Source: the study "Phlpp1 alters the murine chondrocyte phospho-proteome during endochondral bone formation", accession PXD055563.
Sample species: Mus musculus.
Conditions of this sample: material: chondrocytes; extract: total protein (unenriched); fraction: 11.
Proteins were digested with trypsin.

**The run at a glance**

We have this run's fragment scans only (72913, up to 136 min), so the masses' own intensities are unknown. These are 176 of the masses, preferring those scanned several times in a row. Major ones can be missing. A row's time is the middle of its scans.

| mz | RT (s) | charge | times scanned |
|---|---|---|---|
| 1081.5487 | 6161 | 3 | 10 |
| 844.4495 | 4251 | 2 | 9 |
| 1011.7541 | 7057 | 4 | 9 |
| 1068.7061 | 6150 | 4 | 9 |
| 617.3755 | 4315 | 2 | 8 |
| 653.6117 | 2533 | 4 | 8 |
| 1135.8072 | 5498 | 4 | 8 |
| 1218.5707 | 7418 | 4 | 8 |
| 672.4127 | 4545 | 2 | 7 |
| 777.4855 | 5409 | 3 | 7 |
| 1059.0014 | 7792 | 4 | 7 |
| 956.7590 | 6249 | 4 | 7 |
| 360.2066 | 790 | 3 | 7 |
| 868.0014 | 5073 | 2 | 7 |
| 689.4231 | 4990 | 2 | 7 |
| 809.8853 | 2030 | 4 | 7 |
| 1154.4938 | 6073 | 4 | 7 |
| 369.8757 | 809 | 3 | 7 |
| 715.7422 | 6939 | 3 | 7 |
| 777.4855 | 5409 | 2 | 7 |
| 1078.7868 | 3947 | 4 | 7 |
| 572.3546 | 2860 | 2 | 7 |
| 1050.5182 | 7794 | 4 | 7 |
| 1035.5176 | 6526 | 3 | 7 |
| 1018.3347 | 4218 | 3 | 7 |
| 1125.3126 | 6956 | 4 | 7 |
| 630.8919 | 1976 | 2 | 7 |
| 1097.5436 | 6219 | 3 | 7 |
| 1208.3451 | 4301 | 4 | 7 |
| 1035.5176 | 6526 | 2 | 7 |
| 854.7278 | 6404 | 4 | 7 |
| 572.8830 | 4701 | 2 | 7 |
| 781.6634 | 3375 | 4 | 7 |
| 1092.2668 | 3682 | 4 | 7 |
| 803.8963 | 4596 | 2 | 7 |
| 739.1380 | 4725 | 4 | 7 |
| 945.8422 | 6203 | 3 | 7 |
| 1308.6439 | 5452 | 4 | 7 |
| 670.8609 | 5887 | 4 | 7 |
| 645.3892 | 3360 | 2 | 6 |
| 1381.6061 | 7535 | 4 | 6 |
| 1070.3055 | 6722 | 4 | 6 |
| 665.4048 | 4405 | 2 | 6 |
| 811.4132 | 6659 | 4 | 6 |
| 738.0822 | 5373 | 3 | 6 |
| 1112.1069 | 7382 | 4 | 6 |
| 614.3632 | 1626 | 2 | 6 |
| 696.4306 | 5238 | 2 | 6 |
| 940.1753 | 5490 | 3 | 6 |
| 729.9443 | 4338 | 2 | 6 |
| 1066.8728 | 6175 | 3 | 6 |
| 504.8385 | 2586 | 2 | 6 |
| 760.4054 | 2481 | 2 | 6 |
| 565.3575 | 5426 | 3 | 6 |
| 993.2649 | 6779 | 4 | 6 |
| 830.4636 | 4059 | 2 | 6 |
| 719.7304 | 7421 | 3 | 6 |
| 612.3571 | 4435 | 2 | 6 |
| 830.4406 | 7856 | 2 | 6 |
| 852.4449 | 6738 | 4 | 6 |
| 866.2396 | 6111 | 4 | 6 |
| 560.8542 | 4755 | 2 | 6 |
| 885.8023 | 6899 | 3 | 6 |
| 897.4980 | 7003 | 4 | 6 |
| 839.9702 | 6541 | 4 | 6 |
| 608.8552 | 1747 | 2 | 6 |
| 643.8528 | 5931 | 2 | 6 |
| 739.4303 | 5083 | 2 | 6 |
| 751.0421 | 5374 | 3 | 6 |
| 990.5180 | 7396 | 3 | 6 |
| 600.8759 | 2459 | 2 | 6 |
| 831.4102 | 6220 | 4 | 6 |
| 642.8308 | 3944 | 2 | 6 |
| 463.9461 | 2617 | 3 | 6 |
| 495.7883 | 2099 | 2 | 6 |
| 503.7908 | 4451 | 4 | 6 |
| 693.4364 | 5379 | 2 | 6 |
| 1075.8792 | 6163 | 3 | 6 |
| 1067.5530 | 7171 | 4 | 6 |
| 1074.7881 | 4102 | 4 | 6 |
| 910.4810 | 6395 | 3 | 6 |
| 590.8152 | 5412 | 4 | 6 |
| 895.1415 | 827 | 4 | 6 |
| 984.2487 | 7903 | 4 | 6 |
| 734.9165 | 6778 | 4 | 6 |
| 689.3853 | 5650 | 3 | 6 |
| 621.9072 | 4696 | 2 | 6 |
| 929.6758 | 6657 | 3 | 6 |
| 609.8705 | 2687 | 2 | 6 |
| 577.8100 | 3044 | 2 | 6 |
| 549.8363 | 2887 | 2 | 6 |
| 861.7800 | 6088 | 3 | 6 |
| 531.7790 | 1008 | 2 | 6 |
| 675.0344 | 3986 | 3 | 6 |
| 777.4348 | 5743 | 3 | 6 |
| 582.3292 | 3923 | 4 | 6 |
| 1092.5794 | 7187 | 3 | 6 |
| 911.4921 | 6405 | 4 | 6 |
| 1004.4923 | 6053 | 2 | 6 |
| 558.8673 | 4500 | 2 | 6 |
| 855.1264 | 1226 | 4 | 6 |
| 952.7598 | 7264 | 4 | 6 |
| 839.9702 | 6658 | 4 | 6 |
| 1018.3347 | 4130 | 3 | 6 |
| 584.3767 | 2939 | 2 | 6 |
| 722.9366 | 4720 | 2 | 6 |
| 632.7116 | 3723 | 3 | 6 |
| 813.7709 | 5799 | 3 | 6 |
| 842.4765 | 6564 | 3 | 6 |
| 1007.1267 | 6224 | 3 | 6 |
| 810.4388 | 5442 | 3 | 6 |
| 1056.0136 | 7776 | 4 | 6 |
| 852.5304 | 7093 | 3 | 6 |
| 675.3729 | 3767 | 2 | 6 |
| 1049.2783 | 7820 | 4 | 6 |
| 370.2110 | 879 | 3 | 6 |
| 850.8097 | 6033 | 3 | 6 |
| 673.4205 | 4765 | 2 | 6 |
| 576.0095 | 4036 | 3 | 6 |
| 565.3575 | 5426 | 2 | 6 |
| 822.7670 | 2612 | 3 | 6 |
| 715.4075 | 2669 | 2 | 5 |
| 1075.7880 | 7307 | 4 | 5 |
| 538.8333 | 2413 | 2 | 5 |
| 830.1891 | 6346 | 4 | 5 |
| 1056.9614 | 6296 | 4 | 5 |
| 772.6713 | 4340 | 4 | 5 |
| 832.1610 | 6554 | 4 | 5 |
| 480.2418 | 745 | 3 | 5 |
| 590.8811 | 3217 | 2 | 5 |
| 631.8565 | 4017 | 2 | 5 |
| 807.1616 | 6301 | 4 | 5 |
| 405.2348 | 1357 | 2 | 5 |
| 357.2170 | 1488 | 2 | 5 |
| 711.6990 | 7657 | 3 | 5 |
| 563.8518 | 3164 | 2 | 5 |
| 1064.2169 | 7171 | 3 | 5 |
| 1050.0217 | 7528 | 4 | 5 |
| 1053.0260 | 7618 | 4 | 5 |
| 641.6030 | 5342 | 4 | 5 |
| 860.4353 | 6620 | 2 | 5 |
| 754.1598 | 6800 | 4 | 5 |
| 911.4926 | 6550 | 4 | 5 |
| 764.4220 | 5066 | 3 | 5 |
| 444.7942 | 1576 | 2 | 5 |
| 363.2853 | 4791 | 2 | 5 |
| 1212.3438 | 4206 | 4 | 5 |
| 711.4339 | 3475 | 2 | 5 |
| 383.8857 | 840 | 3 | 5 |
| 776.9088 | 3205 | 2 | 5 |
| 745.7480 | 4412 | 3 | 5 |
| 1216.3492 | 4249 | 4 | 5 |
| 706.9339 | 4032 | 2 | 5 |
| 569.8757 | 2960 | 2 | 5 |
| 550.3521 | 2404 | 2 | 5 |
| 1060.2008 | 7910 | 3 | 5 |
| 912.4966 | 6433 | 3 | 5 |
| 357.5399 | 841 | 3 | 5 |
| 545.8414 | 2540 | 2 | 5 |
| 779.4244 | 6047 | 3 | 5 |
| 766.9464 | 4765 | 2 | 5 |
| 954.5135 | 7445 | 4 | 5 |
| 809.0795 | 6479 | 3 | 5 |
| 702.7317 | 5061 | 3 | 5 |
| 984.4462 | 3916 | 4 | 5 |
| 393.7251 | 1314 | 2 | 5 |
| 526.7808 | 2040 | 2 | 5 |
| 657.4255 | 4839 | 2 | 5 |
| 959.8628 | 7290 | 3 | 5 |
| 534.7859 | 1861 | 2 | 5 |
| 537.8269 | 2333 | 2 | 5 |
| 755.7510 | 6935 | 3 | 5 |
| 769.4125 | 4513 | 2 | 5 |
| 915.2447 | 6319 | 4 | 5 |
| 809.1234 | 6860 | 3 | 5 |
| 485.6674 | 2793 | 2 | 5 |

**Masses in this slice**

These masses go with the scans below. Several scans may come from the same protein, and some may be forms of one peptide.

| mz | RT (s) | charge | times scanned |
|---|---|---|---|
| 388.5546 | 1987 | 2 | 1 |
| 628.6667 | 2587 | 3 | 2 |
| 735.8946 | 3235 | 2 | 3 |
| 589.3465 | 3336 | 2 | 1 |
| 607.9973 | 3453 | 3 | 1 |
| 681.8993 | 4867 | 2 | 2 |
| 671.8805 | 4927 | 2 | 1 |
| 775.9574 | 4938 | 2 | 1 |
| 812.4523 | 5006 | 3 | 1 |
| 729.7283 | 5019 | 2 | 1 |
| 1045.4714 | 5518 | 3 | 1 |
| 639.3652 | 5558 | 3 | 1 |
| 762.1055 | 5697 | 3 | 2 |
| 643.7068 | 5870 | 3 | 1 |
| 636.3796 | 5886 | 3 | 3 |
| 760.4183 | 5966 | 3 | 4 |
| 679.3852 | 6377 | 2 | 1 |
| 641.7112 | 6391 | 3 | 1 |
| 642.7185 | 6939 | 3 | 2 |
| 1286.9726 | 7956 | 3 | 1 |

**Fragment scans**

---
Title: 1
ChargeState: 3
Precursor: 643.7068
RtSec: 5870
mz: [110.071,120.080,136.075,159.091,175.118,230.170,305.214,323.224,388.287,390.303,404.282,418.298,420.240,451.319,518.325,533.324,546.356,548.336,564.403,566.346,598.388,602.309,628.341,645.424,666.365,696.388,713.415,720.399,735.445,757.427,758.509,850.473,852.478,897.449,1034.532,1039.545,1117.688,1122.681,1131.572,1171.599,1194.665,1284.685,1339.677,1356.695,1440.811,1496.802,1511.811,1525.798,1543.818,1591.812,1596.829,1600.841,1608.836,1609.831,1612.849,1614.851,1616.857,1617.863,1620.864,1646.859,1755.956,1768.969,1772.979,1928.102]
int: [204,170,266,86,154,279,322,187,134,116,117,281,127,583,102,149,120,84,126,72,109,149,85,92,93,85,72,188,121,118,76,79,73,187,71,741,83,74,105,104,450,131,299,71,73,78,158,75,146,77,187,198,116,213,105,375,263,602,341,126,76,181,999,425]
Top candidate: (tmtpro)-IQVLVEADHFK(tmtpro), carrying a sodium ion in place of a proton (+21.982 Da) at an undetermined site
Match probability: 90%
From: Galectin-3 (Lgals3, P16110)
Fragment assignments: {"110.071": "imm. H", "120.080": "imm. F", "305.214": "intact tag", "390.303": "a1+", "418.298": "b1+", "451.319": "y1+", "546.356": "b2+", "598.388": "y2+", "645.424": "b3+", "666.365": "b9++", "735.445": "y3+", "758.509": "b4+", "1171.599": "y7+", "1194.665": "b8+", "1284.685": "y8+", "1511.811": "y10+"}

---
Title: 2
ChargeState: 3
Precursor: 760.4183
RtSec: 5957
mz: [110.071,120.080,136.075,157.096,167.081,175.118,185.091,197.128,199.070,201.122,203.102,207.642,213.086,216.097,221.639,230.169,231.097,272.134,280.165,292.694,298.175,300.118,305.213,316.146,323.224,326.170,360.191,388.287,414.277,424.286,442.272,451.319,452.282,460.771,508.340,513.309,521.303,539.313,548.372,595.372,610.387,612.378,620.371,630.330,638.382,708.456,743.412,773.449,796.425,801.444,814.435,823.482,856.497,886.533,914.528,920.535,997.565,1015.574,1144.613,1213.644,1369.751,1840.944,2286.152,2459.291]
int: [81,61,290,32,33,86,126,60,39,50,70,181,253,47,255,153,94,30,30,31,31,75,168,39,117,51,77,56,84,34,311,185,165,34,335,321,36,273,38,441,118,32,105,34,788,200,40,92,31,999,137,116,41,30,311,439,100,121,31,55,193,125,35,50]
Top candidate: (tmtpro)-FSVYITESQPDLSGK(tmtpro)
Match probability: 99%
From: Translation initiation factor eIF2B subunit alpha (Eif2b1, Q99LC8)
Fragment assignments: {"120.080": "imm. F", "136.075": "imm. Y", "185.091": "internal PD-CO", "201.122": "internal LS", "203.102": "internal TE-CO", "213.086": "internal PD", "216.097": "internal SQ", "231.097": "internal TE", "305.213": "intact tag", "326.170": "internal PDL", "424.286": "a1+", "451.319": "y1+", "452.282": "b1+", "460.771": "y6++", "508.340": "y2+", "521.303": "b2-H2O+", "539.313": "b2+", "595.372": "y3+", "610.387": "a3+", "620.371": "b3-H2O+", "638.382": "b3+", "708.456": "y4+", "773.449": "a4+", "801.444": "b4+", "823.482": "y5+", "886.533": "a5+", "914.528": "b5+", "920.535": "y6+", "997.565": "b6-H2O+", "1015.574": "b6+", "1144.613": "b7+", "1213.644": "b8-H2O+"}

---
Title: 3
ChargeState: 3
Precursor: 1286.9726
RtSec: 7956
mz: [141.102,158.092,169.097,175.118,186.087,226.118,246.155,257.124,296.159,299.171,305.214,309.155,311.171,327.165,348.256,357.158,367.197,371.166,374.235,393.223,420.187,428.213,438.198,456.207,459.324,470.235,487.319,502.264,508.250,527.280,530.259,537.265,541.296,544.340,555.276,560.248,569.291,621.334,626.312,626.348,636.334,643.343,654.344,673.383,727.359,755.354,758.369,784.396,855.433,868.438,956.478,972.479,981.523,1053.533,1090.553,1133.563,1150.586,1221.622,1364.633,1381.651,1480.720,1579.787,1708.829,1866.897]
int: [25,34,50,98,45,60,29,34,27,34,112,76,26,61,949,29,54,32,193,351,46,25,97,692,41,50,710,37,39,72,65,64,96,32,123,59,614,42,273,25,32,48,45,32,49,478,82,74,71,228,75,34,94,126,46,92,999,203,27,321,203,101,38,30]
Top candidate: (tmtpro)-C(triox)LGELIC(cam)TLNAANVPAGTEVVC(cam)APPTAYIDFAR
Match probability: 90%
From: Triosephosphate isomerase (Tpi1, P17751)
Fragment assignments: {"141.102": "internal PA-CO", "158.092": "y1-NH3+", "169.097": "internal PA", "175.118": "y1+", "186.087": "internal NA", "226.118": "internal PAG", "246.155": "y2+", "257.124": "internal NAA", "296.159": "internal PPT", "299.171": "internal LNA", "305.214": "intact tag", "311.171": "y5++", "327.165": "internal PAGT", "367.197": "internal APPT", "371.166": "internal NAAN", "393.223": "y3+", "428.213": "a1+", "456.207": "b1+", "470.235": "y8-NH3++", "508.250": "y4+", "530.259": "internal PPTAY", "541.296": "a2+", "555.276": "internal PAGTEV", "569.291": "b2+", "621.334": "y5+", "626.312": "b3+", "643.343": "internal PPTAYI", "727.359": "a4+", "755.354": "b4+", "784.396": "y6+", "855.433": "y7+", "868.438": "b5+", "956.478": "y8+", "981.523": "b6+", "1053.533": "y9+", "1133.563": "y10-NH3+", "1150.586": "y10+", "1221.622": "y11+", "1364.633": "y12-NH3+", "1381.651": "y12+", "1480.720": "y13+", "1579.787": "y14+", "1708.829": "y15+", "1866.897": "y17+"}

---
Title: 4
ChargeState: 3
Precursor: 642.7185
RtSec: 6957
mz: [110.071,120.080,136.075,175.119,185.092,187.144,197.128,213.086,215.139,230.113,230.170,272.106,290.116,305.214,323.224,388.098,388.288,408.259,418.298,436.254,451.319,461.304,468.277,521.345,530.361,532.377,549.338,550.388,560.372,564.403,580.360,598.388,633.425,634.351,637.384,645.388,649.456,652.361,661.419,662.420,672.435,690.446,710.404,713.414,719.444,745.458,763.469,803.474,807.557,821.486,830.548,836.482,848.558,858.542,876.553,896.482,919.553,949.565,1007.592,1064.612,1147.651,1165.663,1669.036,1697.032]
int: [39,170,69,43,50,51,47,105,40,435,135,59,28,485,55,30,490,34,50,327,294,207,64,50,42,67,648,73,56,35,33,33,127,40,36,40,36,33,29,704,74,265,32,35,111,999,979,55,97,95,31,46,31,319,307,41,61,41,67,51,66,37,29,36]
Top candidate: (tmtpro)-MLITIMGTVK(tmtpro)PN
Match probability: 99%
From: Galectin-3 (Lgals3, P16110)
Fragment assignments: {"187.144": "internal IT-CO", "197.128": "internal IT-H2O", "213.086": "y2-NH3+", "215.139": "internal IT", "230.113": "y2+", "272.106": "internal MGT-H2O", "290.116": "internal MGT", "305.214": "intact tag", "408.259": "a1+", "436.254": "b1+", "521.345": "a2+", "530.361": "internal K(tmtpro)P", "532.377": "internal VK(tmtpro)", "549.338": "b2+", "633.425": "internal TVK(tmtpro)", "645.388": "y3-NH3+", "662.420": "b3+", "690.446": "internal GTVK(tmtpro)", "745.458": "b4-H2O+", "763.469": "b4+", "848.558": "a5+", "858.542": "b5-H2O+", "876.553": "b5+", "919.553": "y6+", "1007.592": "b6+", "1064.612": "b7+", "1147.651": "b8-H2O+", "1165.663": "b8+", "1669.036": "a10+", "1697.032": "b10+"}

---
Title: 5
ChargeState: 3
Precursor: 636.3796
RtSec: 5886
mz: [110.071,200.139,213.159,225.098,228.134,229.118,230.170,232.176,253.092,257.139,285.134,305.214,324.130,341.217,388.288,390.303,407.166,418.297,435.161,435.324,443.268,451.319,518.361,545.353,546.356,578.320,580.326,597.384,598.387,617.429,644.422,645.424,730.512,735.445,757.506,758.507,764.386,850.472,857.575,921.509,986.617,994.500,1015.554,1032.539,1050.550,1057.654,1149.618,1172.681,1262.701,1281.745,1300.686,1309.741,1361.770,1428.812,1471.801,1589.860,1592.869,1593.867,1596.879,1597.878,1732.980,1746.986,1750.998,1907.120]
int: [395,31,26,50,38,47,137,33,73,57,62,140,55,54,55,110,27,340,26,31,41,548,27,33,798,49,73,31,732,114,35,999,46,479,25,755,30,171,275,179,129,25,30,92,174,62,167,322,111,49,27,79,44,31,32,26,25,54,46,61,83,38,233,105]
Compared with scan 1, the neutral mass is about 21.98 Da lighter. Shared peaks include scan 1's b1+, b2+, b3+, b4+, y1+, y2+ and y3+. Shifted by that mass: that scan's b8+ to 1172.681, y7+ to 1149.618, y8+ to 1262.701.
Top candidate: (tmtpro)-IQVLVEADHFK(tmtpro)
Match probability: 99%
From: Galectin-3 (Lgals3, P16110)
Fragment assignments: {"110.071": "imm. H", "200.139": "internal QV-CO", "213.159": "internal VL", "225.098": "internal DH-CO", "228.134": "internal QV", "229.118": "internal VE", "253.092": "internal DH", "257.139": "internal HF-CO", "285.134": "internal HF", "305.214": "intact tag", "324.130": "internal ADH", "341.217": "internal QVL", "390.303": "a1+", "418.297": "b1+", "451.319": "y1+", "518.361": "a2+", "546.356": "b2+", "598.387": "y2+", "617.429": "a3+", "645.424": "b3+", "730.512": "a4+", "735.445": "y3+", "758.507": "b4+", "850.472": "y4+", "857.575": "b5+", "921.509": "y5+", "986.617": "b6+", "1032.539": "y6-H2O+", "1050.550": "y6+", "1057.654": "b7+", "1149.618": "y7+", "1172.681": "b8+", "1262.701": "y8+", "1281.745": "a9+", "1309.741": "b9+", "1361.770": "y9+", "1907.120": "precursor+"}

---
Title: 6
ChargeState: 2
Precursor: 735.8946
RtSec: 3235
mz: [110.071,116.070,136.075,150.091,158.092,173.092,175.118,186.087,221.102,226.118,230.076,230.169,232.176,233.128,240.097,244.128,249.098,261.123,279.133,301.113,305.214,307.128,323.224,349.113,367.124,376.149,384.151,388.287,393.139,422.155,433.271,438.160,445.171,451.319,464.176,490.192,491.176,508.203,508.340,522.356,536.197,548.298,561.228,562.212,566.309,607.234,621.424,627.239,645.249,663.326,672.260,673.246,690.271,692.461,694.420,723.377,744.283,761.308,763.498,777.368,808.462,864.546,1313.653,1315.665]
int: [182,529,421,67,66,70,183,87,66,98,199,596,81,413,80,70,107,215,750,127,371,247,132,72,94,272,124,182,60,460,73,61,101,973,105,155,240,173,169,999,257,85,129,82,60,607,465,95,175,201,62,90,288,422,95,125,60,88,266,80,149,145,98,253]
Top candidate: (tmtpro)-QDN(deam)NWGK(tmtpro)
Match probability: 90%
From: Galectin-3 (Lgals3, P16110)
Fragment assignments: {"305.214": "intact tag", "433.271": "b1+", "451.319": "y1+", "508.340": "y2+", "548.298": "b2+", "663.326": "b3+", "694.420": "y3+", "777.368": "b4+", "808.462": "y4+"}

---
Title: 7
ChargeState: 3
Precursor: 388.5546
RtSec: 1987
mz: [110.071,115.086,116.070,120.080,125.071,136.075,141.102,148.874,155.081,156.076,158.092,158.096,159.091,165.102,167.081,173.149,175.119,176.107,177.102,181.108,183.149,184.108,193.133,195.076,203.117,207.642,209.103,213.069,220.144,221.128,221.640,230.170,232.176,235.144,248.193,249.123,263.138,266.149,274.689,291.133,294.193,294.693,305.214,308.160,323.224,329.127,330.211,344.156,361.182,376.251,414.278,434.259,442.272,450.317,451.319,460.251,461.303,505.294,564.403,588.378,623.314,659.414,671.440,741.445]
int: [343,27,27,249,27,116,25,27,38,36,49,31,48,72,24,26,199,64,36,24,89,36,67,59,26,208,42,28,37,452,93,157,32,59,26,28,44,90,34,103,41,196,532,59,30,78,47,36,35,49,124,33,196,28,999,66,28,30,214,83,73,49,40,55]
Top candidate: (tmtpro)-HVYVADR
Match probability: 98%
From: Pleckstrin homology domain containing, family A member 5 (Plekha5, E9Q6H8)
Fragment assignments: {"110.071": "imm. H", "136.075": "imm. Y", "158.092": "y1-NH3+", "175.119": "y1+", "221.640": "b1++", "305.214": "intact tag", "344.156": "y3-NH3+", "361.182": "y3+", "414.278": "a1+", "442.272": "b1+", "460.251": "y4+", "623.314": "y5+"}

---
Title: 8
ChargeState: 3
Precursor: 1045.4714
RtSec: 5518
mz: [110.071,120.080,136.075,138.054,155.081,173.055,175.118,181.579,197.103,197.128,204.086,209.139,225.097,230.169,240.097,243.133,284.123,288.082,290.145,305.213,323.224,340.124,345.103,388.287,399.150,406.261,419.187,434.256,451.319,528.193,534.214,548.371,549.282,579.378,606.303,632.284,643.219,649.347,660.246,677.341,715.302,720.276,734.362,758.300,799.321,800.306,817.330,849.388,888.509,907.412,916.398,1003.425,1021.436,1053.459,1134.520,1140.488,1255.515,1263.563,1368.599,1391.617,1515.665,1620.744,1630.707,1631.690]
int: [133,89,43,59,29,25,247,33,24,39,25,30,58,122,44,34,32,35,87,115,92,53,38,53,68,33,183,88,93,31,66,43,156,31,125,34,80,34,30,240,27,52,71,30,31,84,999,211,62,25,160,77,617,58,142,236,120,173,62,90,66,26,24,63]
Top candidate: (tmtpro)-EDGAGDGDLEQIDFIDSHVPGEDEDR
Match probability: 99%
From: Leucine-rich repeat and calponin homology domain-containing protein 4 (Lrch4, Q921G6)
Fragment assignments: {"110.071": "imm. H", "120.080": "imm. F", "155.081": "internal PG", "173.055": "internal DG", "175.118": "y1+", "197.103": "internal SH-CO", "197.128": "internal VP", "225.097": "internal SH", "243.133": "internal LE", "284.123": "internal PGE", "288.082": "internal DGD", "290.145": "y2+", "305.213": "intact tag", "340.124": "internal DSH", "345.103": "internal GDGD", "399.150": "internal PGED", "406.261": "a1+", "419.187": "y3+", "434.256": "b1+", "528.193": "internal PGEDE", "534.214": "y4+", "549.282": "b2+", "606.303": "b3+", "643.219": "internal PGEDED", "649.347": "a4+", "677.341": "b4+", "720.276": "y6+", "734.362": "b5+", "799.321": "y7-H2O+", "800.306": "y7-NH3+", "817.330": "y7+", "849.388": "b6+", "916.398": "y8+", "1003.425": "b8-H2O+", "1021.436": "b8+", "1053.459": "y9+", "1134.520": "b9+", "1140.488": "y10+", "1255.515": "y11+", "1263.563": "b10+", "1368.599": "y12+", "1391.617": "b11+", "1515.665": "y13+", "1630.707": "y14+"}

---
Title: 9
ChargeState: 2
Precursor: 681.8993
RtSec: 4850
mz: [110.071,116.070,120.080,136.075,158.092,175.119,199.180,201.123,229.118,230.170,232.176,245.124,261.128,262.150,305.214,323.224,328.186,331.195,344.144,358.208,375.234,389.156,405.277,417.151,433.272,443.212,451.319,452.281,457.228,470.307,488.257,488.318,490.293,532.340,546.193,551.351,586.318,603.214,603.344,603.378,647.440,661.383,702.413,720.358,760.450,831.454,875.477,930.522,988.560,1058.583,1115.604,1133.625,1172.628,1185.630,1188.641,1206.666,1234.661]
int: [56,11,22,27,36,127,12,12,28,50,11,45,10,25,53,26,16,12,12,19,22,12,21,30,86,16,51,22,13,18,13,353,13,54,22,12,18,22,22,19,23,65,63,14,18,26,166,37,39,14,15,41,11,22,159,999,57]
Top candidate: (tmtpro)-QVEVDLLSR
Match probability: 99%
From: Ceramide synthase 2 (Cers2, Q924Z4)
Fragment assignments: {"158.092": "y1-NH3+", "175.119": "y1+", "245.124": "y2-NH3+", "262.150": "y2+", "305.214": "intact tag", "328.186": "internal VEV", "344.144": "internal EVD", "358.208": "y3-NH3+", "375.234": "y3+", "405.277": "a1+", "433.272": "b1+", "443.212": "internal VEVD", "457.228": "internal EVDL", "470.307": "y4-H2O+", "488.318": "y4+", "532.340": "b2+", "586.318": "y5-NH3+", "603.344": "y5+", "661.383": "b3+", "702.413": "y6+", "760.450": "b4+", "831.454": "y7+", "875.477": "b5+", "930.522": "y8+", "988.560": "b6+"}

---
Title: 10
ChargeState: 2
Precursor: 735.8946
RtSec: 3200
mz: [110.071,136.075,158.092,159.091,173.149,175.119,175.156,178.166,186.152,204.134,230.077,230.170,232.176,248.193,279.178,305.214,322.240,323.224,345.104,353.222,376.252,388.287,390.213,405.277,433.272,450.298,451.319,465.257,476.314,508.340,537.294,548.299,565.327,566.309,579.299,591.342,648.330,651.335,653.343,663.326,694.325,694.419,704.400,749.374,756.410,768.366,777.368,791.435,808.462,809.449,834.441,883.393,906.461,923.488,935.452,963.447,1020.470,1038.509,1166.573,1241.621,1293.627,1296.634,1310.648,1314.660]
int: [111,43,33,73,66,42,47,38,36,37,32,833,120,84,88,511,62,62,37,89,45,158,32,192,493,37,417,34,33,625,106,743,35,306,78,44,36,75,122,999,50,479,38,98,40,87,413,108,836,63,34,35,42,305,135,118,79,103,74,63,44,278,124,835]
Same precursor as scan 6. Shared peaks include scan 6's b1+, b2+, b3+, b4+, y1+, y2+, y3+ and y4+.
Top candidate: (tmtpro)-QDN(deam)NWGK(tmtpro)
Match probability: 98%
From: Galectin-3 (Lgals3, P16110)
Fragment assignments: {"159.091": "imm. W", "230.077": "internal N(deam)N", "305.214": "intact tag", "345.104": "internal DN(deam)N", "405.277": "a1+", "433.272": "b1+", "451.319": "y1+", "508.340": "y2+", "548.299": "b2+", "663.326": "b3+", "694.419": "y3+", "749.374": "a4+", "777.368": "b4+", "791.435": "y4-NH3+", "808.462": "y4+", "906.461": "y5-NH3+", "923.488": "y5+", "935.452": "a5+", "963.447": "b5+", "1020.470": "b6+", "1038.509": "y6+"}

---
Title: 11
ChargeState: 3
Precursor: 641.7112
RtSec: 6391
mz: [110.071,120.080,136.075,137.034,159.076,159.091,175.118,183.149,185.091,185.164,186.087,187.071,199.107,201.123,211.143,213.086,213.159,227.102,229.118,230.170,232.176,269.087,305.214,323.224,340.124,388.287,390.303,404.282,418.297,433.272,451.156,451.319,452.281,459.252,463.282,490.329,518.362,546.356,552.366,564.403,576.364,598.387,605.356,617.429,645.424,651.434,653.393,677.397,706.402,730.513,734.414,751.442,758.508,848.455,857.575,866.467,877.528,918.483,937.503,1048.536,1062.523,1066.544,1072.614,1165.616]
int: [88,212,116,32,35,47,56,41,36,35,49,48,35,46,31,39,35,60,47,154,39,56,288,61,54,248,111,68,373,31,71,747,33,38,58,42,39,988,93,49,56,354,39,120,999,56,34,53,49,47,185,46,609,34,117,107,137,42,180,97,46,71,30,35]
Relative to scan 5, this peptide measures about 15.99 Da heavier. The peaks in common include scan 5's b1+, b2+, b3+, b4+, b5+, y1+ and y2+. Shifted by that mass: that scan's y3+ to 751.442, y4+ to 866.467, y5+ to 937.503, y6+ to 1066.544, y7+ to 1165.616.
Top candidate: (tmtpro)-IQVLVEADH(ox)FK(tmtpro)
Match probability: 90%
From: Galectin-3 (Lgals3, P16110)
Fragment assignments: {"110.071": "imm. H", "120.080": "imm. F", "159.076": "internal AD-CO", "185.164": "internal VL-CO", "187.071": "internal AD", "201.123": "internal VE-CO", "213.159": "internal VL", "229.118": "internal VE", "269.087": "internal DH(ox)", "305.214": "intact tag", "340.124": "internal ADH(ox)", "390.303": "a1+", "418.297": "b1+", "451.319": "y1+", "518.362": "a2+", "546.356": "b2+", "598.387": "y2+", "617.429": "a3+", "645.424": "b3+", "730.513": "a4+", "734.414": "y3-NH3+", "751.442": "y3+", "758.508": "b4+", "848.455": "y4-H2O+", "857.575": "b5+", "866.467": "y4+", "937.503": "y5+", "1048.536": "y6-H2O+", "1066.544": "y6+", "1165.616": "y7+"}

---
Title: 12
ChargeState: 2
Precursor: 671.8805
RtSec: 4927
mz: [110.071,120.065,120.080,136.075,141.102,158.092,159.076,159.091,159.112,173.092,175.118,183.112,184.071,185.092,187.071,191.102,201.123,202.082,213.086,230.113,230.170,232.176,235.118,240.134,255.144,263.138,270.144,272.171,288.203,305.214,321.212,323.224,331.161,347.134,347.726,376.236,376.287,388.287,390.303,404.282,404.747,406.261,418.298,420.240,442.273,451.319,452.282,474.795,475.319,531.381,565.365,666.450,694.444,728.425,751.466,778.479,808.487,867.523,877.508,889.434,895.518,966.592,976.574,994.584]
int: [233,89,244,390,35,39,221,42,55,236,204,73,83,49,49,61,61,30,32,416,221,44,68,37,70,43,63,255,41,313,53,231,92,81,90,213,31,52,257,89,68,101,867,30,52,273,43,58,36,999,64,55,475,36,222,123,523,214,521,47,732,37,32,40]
Top candidate: (tmtpro)-IIYGGSVTGAT
Match probability: 99%
From: Triosephosphate isomerase (Tpi1, P17751)
Fragment assignments: {"120.065": "y1+", "136.075": "imm. Y", "159.076": "internal TG", "173.092": "y2-H2O+", "183.112": "internal VT-H2O", "184.071": "internal GGS-H2O", "191.102": "y2+", "201.123": "internal VT", "202.082": "internal GGS", "230.113": "y3-H2O+", "305.214": "intact tag", "331.161": "y4-H2O+", "390.303": "a1+", "418.298": "b1+", "531.381": "b2+", "666.450": "a3+", "694.444": "b3+", "751.466": "b4+", "808.487": "b5+", "867.523": "a6+", "877.508": "b6-H2O+", "895.518": "b6+", "966.592": "a7+", "976.574": "b7-H2O+", "994.584": "b7+"}

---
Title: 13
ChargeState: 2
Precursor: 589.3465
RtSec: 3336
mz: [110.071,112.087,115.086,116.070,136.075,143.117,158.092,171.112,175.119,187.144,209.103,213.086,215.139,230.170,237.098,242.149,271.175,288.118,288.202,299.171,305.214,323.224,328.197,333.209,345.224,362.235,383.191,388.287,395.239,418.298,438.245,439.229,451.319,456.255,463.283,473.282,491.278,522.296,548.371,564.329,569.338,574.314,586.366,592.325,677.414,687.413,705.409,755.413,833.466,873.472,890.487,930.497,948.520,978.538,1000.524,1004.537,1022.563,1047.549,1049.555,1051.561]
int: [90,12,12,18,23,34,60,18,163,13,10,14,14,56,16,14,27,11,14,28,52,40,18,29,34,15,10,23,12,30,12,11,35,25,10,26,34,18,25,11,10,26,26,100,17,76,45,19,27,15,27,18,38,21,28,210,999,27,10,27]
Top candidate: (tmtpro)-GETLQGLR
Match probability: 99%
From: Translation initiation factor eIF2B subunit alpha (Eif2b1, Q99LC8)
Fragment assignments: {"112.087": "imm. R-NH3", "158.092": "y1-NH3+", "175.119": "y1+", "271.175": "y2-NH3+", "288.202": "y2+", "299.171": "internal LQG", "305.214": "intact tag", "328.197": "y3-NH3+", "345.224": "y3+", "362.235": "b1+", "456.255": "y4-NH3+", "463.283": "a2+", "473.282": "y4+", "491.278": "b2+", "564.329": "a3+", "569.338": "y5-NH3+", "574.314": "b3-H2O+", "586.366": "y5+", "592.325": "b3+", "677.414": "a4+", "687.413": "y6+", "705.409": "b4+", "833.466": "b5+", "890.487": "b6+"}

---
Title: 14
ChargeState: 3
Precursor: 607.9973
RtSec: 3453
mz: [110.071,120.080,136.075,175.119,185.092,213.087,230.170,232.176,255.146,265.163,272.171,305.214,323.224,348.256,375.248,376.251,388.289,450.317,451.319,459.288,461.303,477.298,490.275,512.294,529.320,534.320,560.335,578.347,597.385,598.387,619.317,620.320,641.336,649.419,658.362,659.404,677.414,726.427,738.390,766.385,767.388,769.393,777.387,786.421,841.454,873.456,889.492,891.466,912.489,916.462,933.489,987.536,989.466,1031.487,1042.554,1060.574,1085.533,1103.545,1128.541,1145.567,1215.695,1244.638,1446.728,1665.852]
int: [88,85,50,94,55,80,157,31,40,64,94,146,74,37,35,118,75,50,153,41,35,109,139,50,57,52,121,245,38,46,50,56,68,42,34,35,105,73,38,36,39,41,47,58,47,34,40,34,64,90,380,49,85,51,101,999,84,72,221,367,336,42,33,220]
Top candidate: (tmtpro)-ATTVPDFQETRPR
Match probability: 99%
From: Endophilin-B2 (Sh3glb2, Q8R3V5)
Fragment assignments: {"120.080": "imm. F", "175.119": "y1+", "185.092": "internal PD-CO", "213.087": "internal PD", "255.146": "y2-NH3+", "265.163": "y4++", "272.171": "y2+", "305.214": "intact tag", "348.256": "a1+", "376.251": "b1+", "459.288": "b2-H2O+", "477.298": "b2+", "512.294": "y4-NH3+", "529.320": "y4+", "560.335": "b3-H2O+", "578.347": "b3+", "641.336": "y5-NH3+", "649.419": "a4+", "658.362": "y5+", "659.404": "b4-H2O+", "677.414": "b4+", "767.388": "b11-NH3++", "769.393": "y6-NH3+", "786.421": "y6+", "889.492": "b6+", "916.462": "y7-NH3+", "933.489": "y7+", "1031.487": "y8-NH3+", "1128.541": "y9-NH3+", "1145.567": "y9+", "1244.638": "y10+", "1446.728": "y12+"}

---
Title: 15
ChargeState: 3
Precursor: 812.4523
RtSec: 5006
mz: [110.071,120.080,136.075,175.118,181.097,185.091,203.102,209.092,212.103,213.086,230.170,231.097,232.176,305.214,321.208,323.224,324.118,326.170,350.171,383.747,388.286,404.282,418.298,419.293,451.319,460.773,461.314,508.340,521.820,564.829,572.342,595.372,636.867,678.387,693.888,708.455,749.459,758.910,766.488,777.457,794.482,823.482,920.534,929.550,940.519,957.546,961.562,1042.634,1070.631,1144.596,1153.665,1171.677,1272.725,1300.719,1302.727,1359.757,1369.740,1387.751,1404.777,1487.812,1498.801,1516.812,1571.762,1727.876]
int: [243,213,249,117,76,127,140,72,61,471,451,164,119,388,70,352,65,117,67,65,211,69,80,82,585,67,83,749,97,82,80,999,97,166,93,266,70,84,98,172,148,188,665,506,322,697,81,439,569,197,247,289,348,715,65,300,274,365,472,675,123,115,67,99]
Against scan 2, the neutral mass is about 156.10 Da heavier. Shared peaks include scan 2's y1+, y2+, y3+, y4+, y5+, y6+ and y6++. Moved by the same mass: scan 2's b3+ to 794.482 (b4+ here), b4+ to 957.546 (b5+ here), b5+ to 1070.631 (b6+ here), b6+ to 1171.677 (b7+ here), b7+ to 1300.719 (b8+ here).
Top candidate: (tmtpro)-RFSVYITESQPDLSGK(tmtpro)
Match probability: 99%
From: Translation initiation factor eIF2B subunit alpha (Eif2b1, Q99LC8)
Fragment assignments: {"120.080": "imm. F", "136.075": "imm. Y", "185.091": "internal PD-CO", "203.102": "internal TE-CO", "213.086": "internal PD", "231.097": "internal TE", "305.214": "intact tag", "326.170": "internal PDL", "350.171": "internal SVY", "451.319": "y1+", "460.773": "y6++", "461.314": "b1+", "508.340": "y2+", "595.372": "y3+", "678.387": "b3-NH3+", "708.455": "y4+", "766.488": "a4+", "777.457": "b4-NH3+", "794.482": "b4+", "823.482": "y5+", "920.534": "y6+", "929.550": "a5+", "940.519": "b5-NH3+", "957.546": "b5+", "1042.634": "a6+", "1070.631": "b6+", "1153.665": "b7-H2O+", "1171.677": "b7+", "1272.725": "a8+", "1300.719": "b8+", "1359.757": "a9+", "1369.740": "b9-H2O+", "1387.751": "b9+", "1727.876": "b12+"}

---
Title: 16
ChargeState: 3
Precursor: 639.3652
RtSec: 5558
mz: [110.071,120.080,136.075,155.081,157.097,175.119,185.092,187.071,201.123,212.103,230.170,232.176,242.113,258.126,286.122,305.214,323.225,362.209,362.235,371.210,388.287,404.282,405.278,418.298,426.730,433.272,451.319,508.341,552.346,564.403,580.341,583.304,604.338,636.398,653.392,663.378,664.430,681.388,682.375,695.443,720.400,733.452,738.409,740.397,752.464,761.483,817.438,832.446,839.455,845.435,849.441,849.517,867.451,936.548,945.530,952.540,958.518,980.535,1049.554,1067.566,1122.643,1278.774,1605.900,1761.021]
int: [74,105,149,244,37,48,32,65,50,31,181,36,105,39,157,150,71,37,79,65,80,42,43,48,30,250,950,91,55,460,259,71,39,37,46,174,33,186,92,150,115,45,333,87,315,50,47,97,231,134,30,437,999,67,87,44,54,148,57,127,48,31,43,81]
Top candidate: (tmtpro)-GAFTGEISPGMIK(tmtpro)
Match probability: 99%
From: Triosephosphate isomerase (Tpi1, P17751)
Fragment assignments: {"120.080": "imm. F", "155.081": "internal PG", "157.097": "internal SP-CO", "185.092": "internal SP", "187.071": "internal GE", "201.123": "internal IS", "242.113": "internal SPG", "286.122": "internal PGM", "305.214": "intact tag", "362.235": "b1+", "405.278": "a2+", "433.272": "b2+", "451.319": "y1+", "552.346": "a3+", "564.403": "y2+", "580.341": "b3+", "653.392": "a4+", "663.378": "b4-H2O+", "681.388": "b4+", "695.443": "y3+", "720.400": "b5-H2O+", "738.409": "b5+", "752.464": "y4+", "839.455": "a6+", "849.441": "b6-H2O+", "849.517": "y5+", "867.451": "b6+", "936.548": "y6+", "952.540": "a7+", "980.535": "b7+", "1049.554": "b8-H2O+", "1067.566": "b8+"}

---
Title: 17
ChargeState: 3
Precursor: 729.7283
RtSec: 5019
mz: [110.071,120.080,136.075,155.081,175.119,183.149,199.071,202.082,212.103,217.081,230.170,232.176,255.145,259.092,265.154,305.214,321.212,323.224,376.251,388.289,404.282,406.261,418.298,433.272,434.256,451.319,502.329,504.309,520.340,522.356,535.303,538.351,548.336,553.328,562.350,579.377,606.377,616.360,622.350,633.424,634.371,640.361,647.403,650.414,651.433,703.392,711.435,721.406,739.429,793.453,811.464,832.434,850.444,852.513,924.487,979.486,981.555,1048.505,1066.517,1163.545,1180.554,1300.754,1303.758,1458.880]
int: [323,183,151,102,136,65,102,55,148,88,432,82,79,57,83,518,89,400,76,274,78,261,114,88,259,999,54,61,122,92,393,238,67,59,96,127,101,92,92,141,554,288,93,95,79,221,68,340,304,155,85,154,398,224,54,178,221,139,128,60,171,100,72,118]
Top candidate: (tmtpro)-TFSVLEPGGAGGC(cam)AQK(tmtpro)
Match probability: 99%
From: N-acetylglucosamine-1-phosphodiester alpha-N-acetylglucosaminidase (Nagpa, Q8BJ48)
Fragment assignments: {"120.080": "imm. F", "212.103": "internal PGG", "305.214": "intact tag", "406.261": "b1+", "451.319": "y1+", "553.328": "b2+", "562.350": "y2-NH3+", "579.377": "y2+", "622.350": "b3-H2O+", "640.361": "b3+", "650.414": "y3+", "711.435": "a4+", "739.429": "b4+", "850.444": "y5-NH3+", "852.513": "b5+", "924.487": "y6+", "981.555": "b6+"}

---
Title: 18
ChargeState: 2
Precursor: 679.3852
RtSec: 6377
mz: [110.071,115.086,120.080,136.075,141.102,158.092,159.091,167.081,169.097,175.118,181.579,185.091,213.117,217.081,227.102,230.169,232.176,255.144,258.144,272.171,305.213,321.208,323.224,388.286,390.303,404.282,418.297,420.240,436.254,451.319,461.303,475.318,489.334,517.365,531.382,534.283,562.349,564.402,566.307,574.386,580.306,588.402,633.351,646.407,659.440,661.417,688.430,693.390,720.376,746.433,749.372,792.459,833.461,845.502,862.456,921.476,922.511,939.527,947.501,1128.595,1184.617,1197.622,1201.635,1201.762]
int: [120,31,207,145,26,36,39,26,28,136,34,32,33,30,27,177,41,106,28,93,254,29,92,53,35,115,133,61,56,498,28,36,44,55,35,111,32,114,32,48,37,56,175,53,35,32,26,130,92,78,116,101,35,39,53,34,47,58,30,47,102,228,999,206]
Top candidate: (tmtpro)-MSGLVFFPR
Match probability: 99%
From: Nuclease EXOG, mitochondrial (Exog, Q8C163)
Fragment assignments: {"120.080": "imm. F", "158.092": "y1-NH3+", "175.118": "y1+", "255.144": "y2-NH3+", "272.171": "y2+", "305.213": "intact tag", "436.254": "b1+", "566.307": "y4+", "580.306": "b3+", "693.390": "b4+", "792.459": "b5+", "922.511": "y8+", "939.527": "b6+"}
Probably co-isolated: (tmtpro)-NNSELLNNLGNFINR/3 at m/z 679.37, with y6+ 720.376, b4+ 749.372, y7+ 833.461, b5+ 862.456, y8+ 947.501

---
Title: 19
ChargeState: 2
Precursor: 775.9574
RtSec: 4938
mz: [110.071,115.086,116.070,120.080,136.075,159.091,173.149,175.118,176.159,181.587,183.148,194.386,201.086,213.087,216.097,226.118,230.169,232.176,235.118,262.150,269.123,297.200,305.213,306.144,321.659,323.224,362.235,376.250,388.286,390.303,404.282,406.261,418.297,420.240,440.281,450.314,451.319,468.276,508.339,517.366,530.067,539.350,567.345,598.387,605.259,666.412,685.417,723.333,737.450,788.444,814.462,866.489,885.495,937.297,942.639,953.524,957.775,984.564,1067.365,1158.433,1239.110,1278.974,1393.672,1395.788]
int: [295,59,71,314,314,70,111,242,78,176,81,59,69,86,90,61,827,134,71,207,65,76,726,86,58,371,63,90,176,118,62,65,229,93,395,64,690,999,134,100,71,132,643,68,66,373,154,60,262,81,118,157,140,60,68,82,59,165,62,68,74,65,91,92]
Top candidate: (tmtpro)-YVVAESFK(tmtpro)
Match probability: 99%
From: Translation initiation factor eIF2B subunit alpha (Eif2b1, Q99LC8)
Fragment assignments: {"120.080": "imm. F", "136.075": "imm. Y", "201.086": "internal AE", "305.213": "intact tag", "440.281": "a1+", "451.319": "y1+", "468.276": "b1+", "539.350": "a2+", "567.345": "b2+", "598.387": "y2+", "666.412": "b3+", "685.417": "y3+", "737.450": "b4+", "814.462": "y4+", "866.489": "b5+", "885.495": "y5+", "953.524": "b6+", "984.564": "y6+"}

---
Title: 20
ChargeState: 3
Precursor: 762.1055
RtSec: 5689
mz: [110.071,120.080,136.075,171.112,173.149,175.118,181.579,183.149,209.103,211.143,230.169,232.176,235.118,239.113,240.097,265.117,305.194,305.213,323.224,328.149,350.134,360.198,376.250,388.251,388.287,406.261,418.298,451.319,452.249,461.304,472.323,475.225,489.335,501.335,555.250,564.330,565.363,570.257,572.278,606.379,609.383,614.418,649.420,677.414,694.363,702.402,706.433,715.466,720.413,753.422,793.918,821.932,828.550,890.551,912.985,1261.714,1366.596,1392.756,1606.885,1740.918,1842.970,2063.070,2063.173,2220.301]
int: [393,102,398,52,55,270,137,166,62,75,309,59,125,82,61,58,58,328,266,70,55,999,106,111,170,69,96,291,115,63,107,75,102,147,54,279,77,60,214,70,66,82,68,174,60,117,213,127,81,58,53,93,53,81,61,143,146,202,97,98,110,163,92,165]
Top candidate: (tmtpro)-M(ox)LITIMGTVK(tmtpro)PN(deam)ANR
Match probability: 95%
From: Galectin-3 (Lgals3, P16110)
Fragment assignments: {"175.118": "y1+", "305.213": "intact tag", "360.198": "y3+", "452.249": "b1+", "475.225": "y4+", "501.335": "b2-CH4SO+", "555.250": "y5-NH3+", "572.278": "y5+", "614.418": "b3-CH4SO+", "715.466": "b4-CH4SO+", "753.422": "y11++", "828.550": "b5-CH4SO+", "1261.714": "y9+", "1392.756": "y10+", "1606.885": "y12+"}

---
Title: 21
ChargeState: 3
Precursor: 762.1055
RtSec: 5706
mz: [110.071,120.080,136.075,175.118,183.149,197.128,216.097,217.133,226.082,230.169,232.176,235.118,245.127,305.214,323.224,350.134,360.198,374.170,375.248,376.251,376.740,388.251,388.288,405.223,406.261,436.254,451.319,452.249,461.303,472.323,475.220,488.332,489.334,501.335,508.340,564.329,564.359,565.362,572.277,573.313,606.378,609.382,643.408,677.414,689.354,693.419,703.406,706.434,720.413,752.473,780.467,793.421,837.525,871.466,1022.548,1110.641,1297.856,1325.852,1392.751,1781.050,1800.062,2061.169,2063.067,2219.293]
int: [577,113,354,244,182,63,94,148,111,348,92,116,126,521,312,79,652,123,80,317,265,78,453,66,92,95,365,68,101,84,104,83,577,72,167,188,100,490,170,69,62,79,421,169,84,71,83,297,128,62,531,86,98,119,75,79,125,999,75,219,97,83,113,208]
Same precursor as scan 20 and at about the same time. The peaks in common include that scan's b1+, y1+, y3+, y4+, y5+ and y10+.
Top candidate: (tmtpro)-M(ox)LITIMGTVK(tmtpro)PN(deam)ANR
Match probability: 50%
Runners-up: none of these (50%)
From: Galectin-3 (Lgals3, P16110), if the peptide is right
Fragment assignments: {"175.118": "y1+", "305.214": "intact tag", "360.198": "y3+", "452.249": "b1+", "475.220": "y4+", "501.335": "b2-CH4SO+", "572.277": "y5+", "1392.751": "y10+"}

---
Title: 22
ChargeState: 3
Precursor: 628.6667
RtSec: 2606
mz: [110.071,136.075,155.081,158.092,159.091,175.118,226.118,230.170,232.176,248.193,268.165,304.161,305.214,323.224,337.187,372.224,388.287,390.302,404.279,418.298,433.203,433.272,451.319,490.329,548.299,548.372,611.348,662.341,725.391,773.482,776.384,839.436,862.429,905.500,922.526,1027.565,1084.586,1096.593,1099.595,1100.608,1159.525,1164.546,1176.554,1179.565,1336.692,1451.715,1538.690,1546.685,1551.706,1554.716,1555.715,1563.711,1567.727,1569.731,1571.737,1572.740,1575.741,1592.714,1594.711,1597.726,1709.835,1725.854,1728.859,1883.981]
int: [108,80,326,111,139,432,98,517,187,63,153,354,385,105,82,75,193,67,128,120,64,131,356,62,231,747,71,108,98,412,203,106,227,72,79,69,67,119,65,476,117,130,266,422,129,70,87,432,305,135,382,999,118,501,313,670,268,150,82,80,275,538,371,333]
Compared with scan 10, the neutral mass is about 413.20 Da heavier. The peaks in common include scan 10's b1+ and b2+. Moved by the same mass: scan 10's y5+ to 1336.692 (y8+ here), y6+ to 1451.715 (y9+ here).
Top candidate: (tmtpro)-QDNNWGK(tmtpro)EER
Match probability: 90%
From: Galectin-3 (Lgals3, P16110)
Fragment assignments: {"158.092": "y1-NH3+", "159.091": "imm. W", "175.118": "y1+", "304.161": "y2+", "305.214": "intact tag", "433.203": "y3+", "433.272": "b1+", "548.299": "b2+", "662.341": "b3+", "776.384": "b4+", "905.500": "y5-NH3+", "922.526": "y5+", "1336.692": "y8+", "1451.715": "y9+", "1883.981": "precursor+"}

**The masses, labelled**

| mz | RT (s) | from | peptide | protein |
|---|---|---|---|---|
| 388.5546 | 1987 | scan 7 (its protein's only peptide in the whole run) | (tmtpro)-HVYVADR | Plekha5 (rests on one peptide) |
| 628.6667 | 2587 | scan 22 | (tmtpro)-QDNNWGK(tmtpro)EER | Lgals3 |
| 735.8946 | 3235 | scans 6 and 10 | (tmtpro)-QDN(deam)NWGK(tmtpro) | Lgals3 |
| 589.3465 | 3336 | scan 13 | (tmtpro)-GETLQGLR | Eif2b1 |
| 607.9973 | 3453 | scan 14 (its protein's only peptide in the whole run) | (tmtpro)-ATTVPDFQETRPR | Sh3glb2 (rests on one peptide) |
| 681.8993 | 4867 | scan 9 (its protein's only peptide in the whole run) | (tmtpro)-QVEVDLLSR | Cers2 (rests on one peptide) |
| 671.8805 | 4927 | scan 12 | (tmtpro)-IIYGGSVTGAT | Tpi1 |
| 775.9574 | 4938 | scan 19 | (tmtpro)-YVVAESFK(tmtpro) | Eif2b1 |
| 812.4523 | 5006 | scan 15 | (tmtpro)-RFSVYITESQPDLSGK(tmtpro) | Eif2b1 |
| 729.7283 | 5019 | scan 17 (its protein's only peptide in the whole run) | (tmtpro)-TFSVLEPGGAGGC(cam)AQK(tmtpro) | Nagpa (rests on one peptide) |
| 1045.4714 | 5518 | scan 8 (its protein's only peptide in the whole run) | (tmtpro)-EDGAGDGDLEQIDFIDSHVPGEDEDR | Lrch4 (rests on one peptide) |
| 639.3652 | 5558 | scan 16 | (tmtpro)-GAFTGEISPGMIK(tmtpro) | Tpi1 |
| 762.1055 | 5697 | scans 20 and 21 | (tmtpro)-M(ox)LITIMGTVK(tmtpro)PN(deam)ANR | Lgals3 |
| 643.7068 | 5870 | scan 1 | (tmtpro)-IQVLVEADHFK(tmtpro) with a sodium ion in place of a proton (+21.982 Da); the site is not settled | Lgals3 |
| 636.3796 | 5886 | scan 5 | (tmtpro)-IQVLVEADHFK(tmtpro) | Lgals3 |
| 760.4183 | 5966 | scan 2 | (tmtpro)-FSVYITESQPDLSGK(tmtpro) | Eif2b1 |
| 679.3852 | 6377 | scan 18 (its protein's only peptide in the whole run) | (tmtpro)-MSGLVFFPR | Exog (rests on one peptide) |
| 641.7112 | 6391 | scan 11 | (tmtpro)-IQVLVEADH(ox)FK(tmtpro) | Lgals3 |
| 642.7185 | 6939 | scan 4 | (tmtpro)-MLITIMGTVK(tmtpro)PN | Lgals3 |
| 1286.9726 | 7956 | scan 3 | (tmtpro)-C(triox)LGELIC(cam)TLNAANVPAGTEVVC(cam)APPTAYIDFAR | Tpi1 |

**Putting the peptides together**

- Scans 1, 4, 5, 6, 10, 11, 20 and 22: 5 peptides of Galectin-3 (Lgals3, P16110). These scans cover residues 144-158, 191-200 and 214-224 of its 264 residues. Scan 21 may belong here too.
- Scans 2, 13, 15 and 19: 4 peptides of Translation initiation factor eIF2B subunit alpha (Eif2b1, Q99LC8). These scans cover residues 39-46, 147-162 and 227-234 of its 305 residues.
- Scans 3, 12 and 16: 3 peptides of Triosephosphate isomerase (Tpi1, P17751). These scans cover residues 21-53, 73-85 and 207-217 of its 249 residues.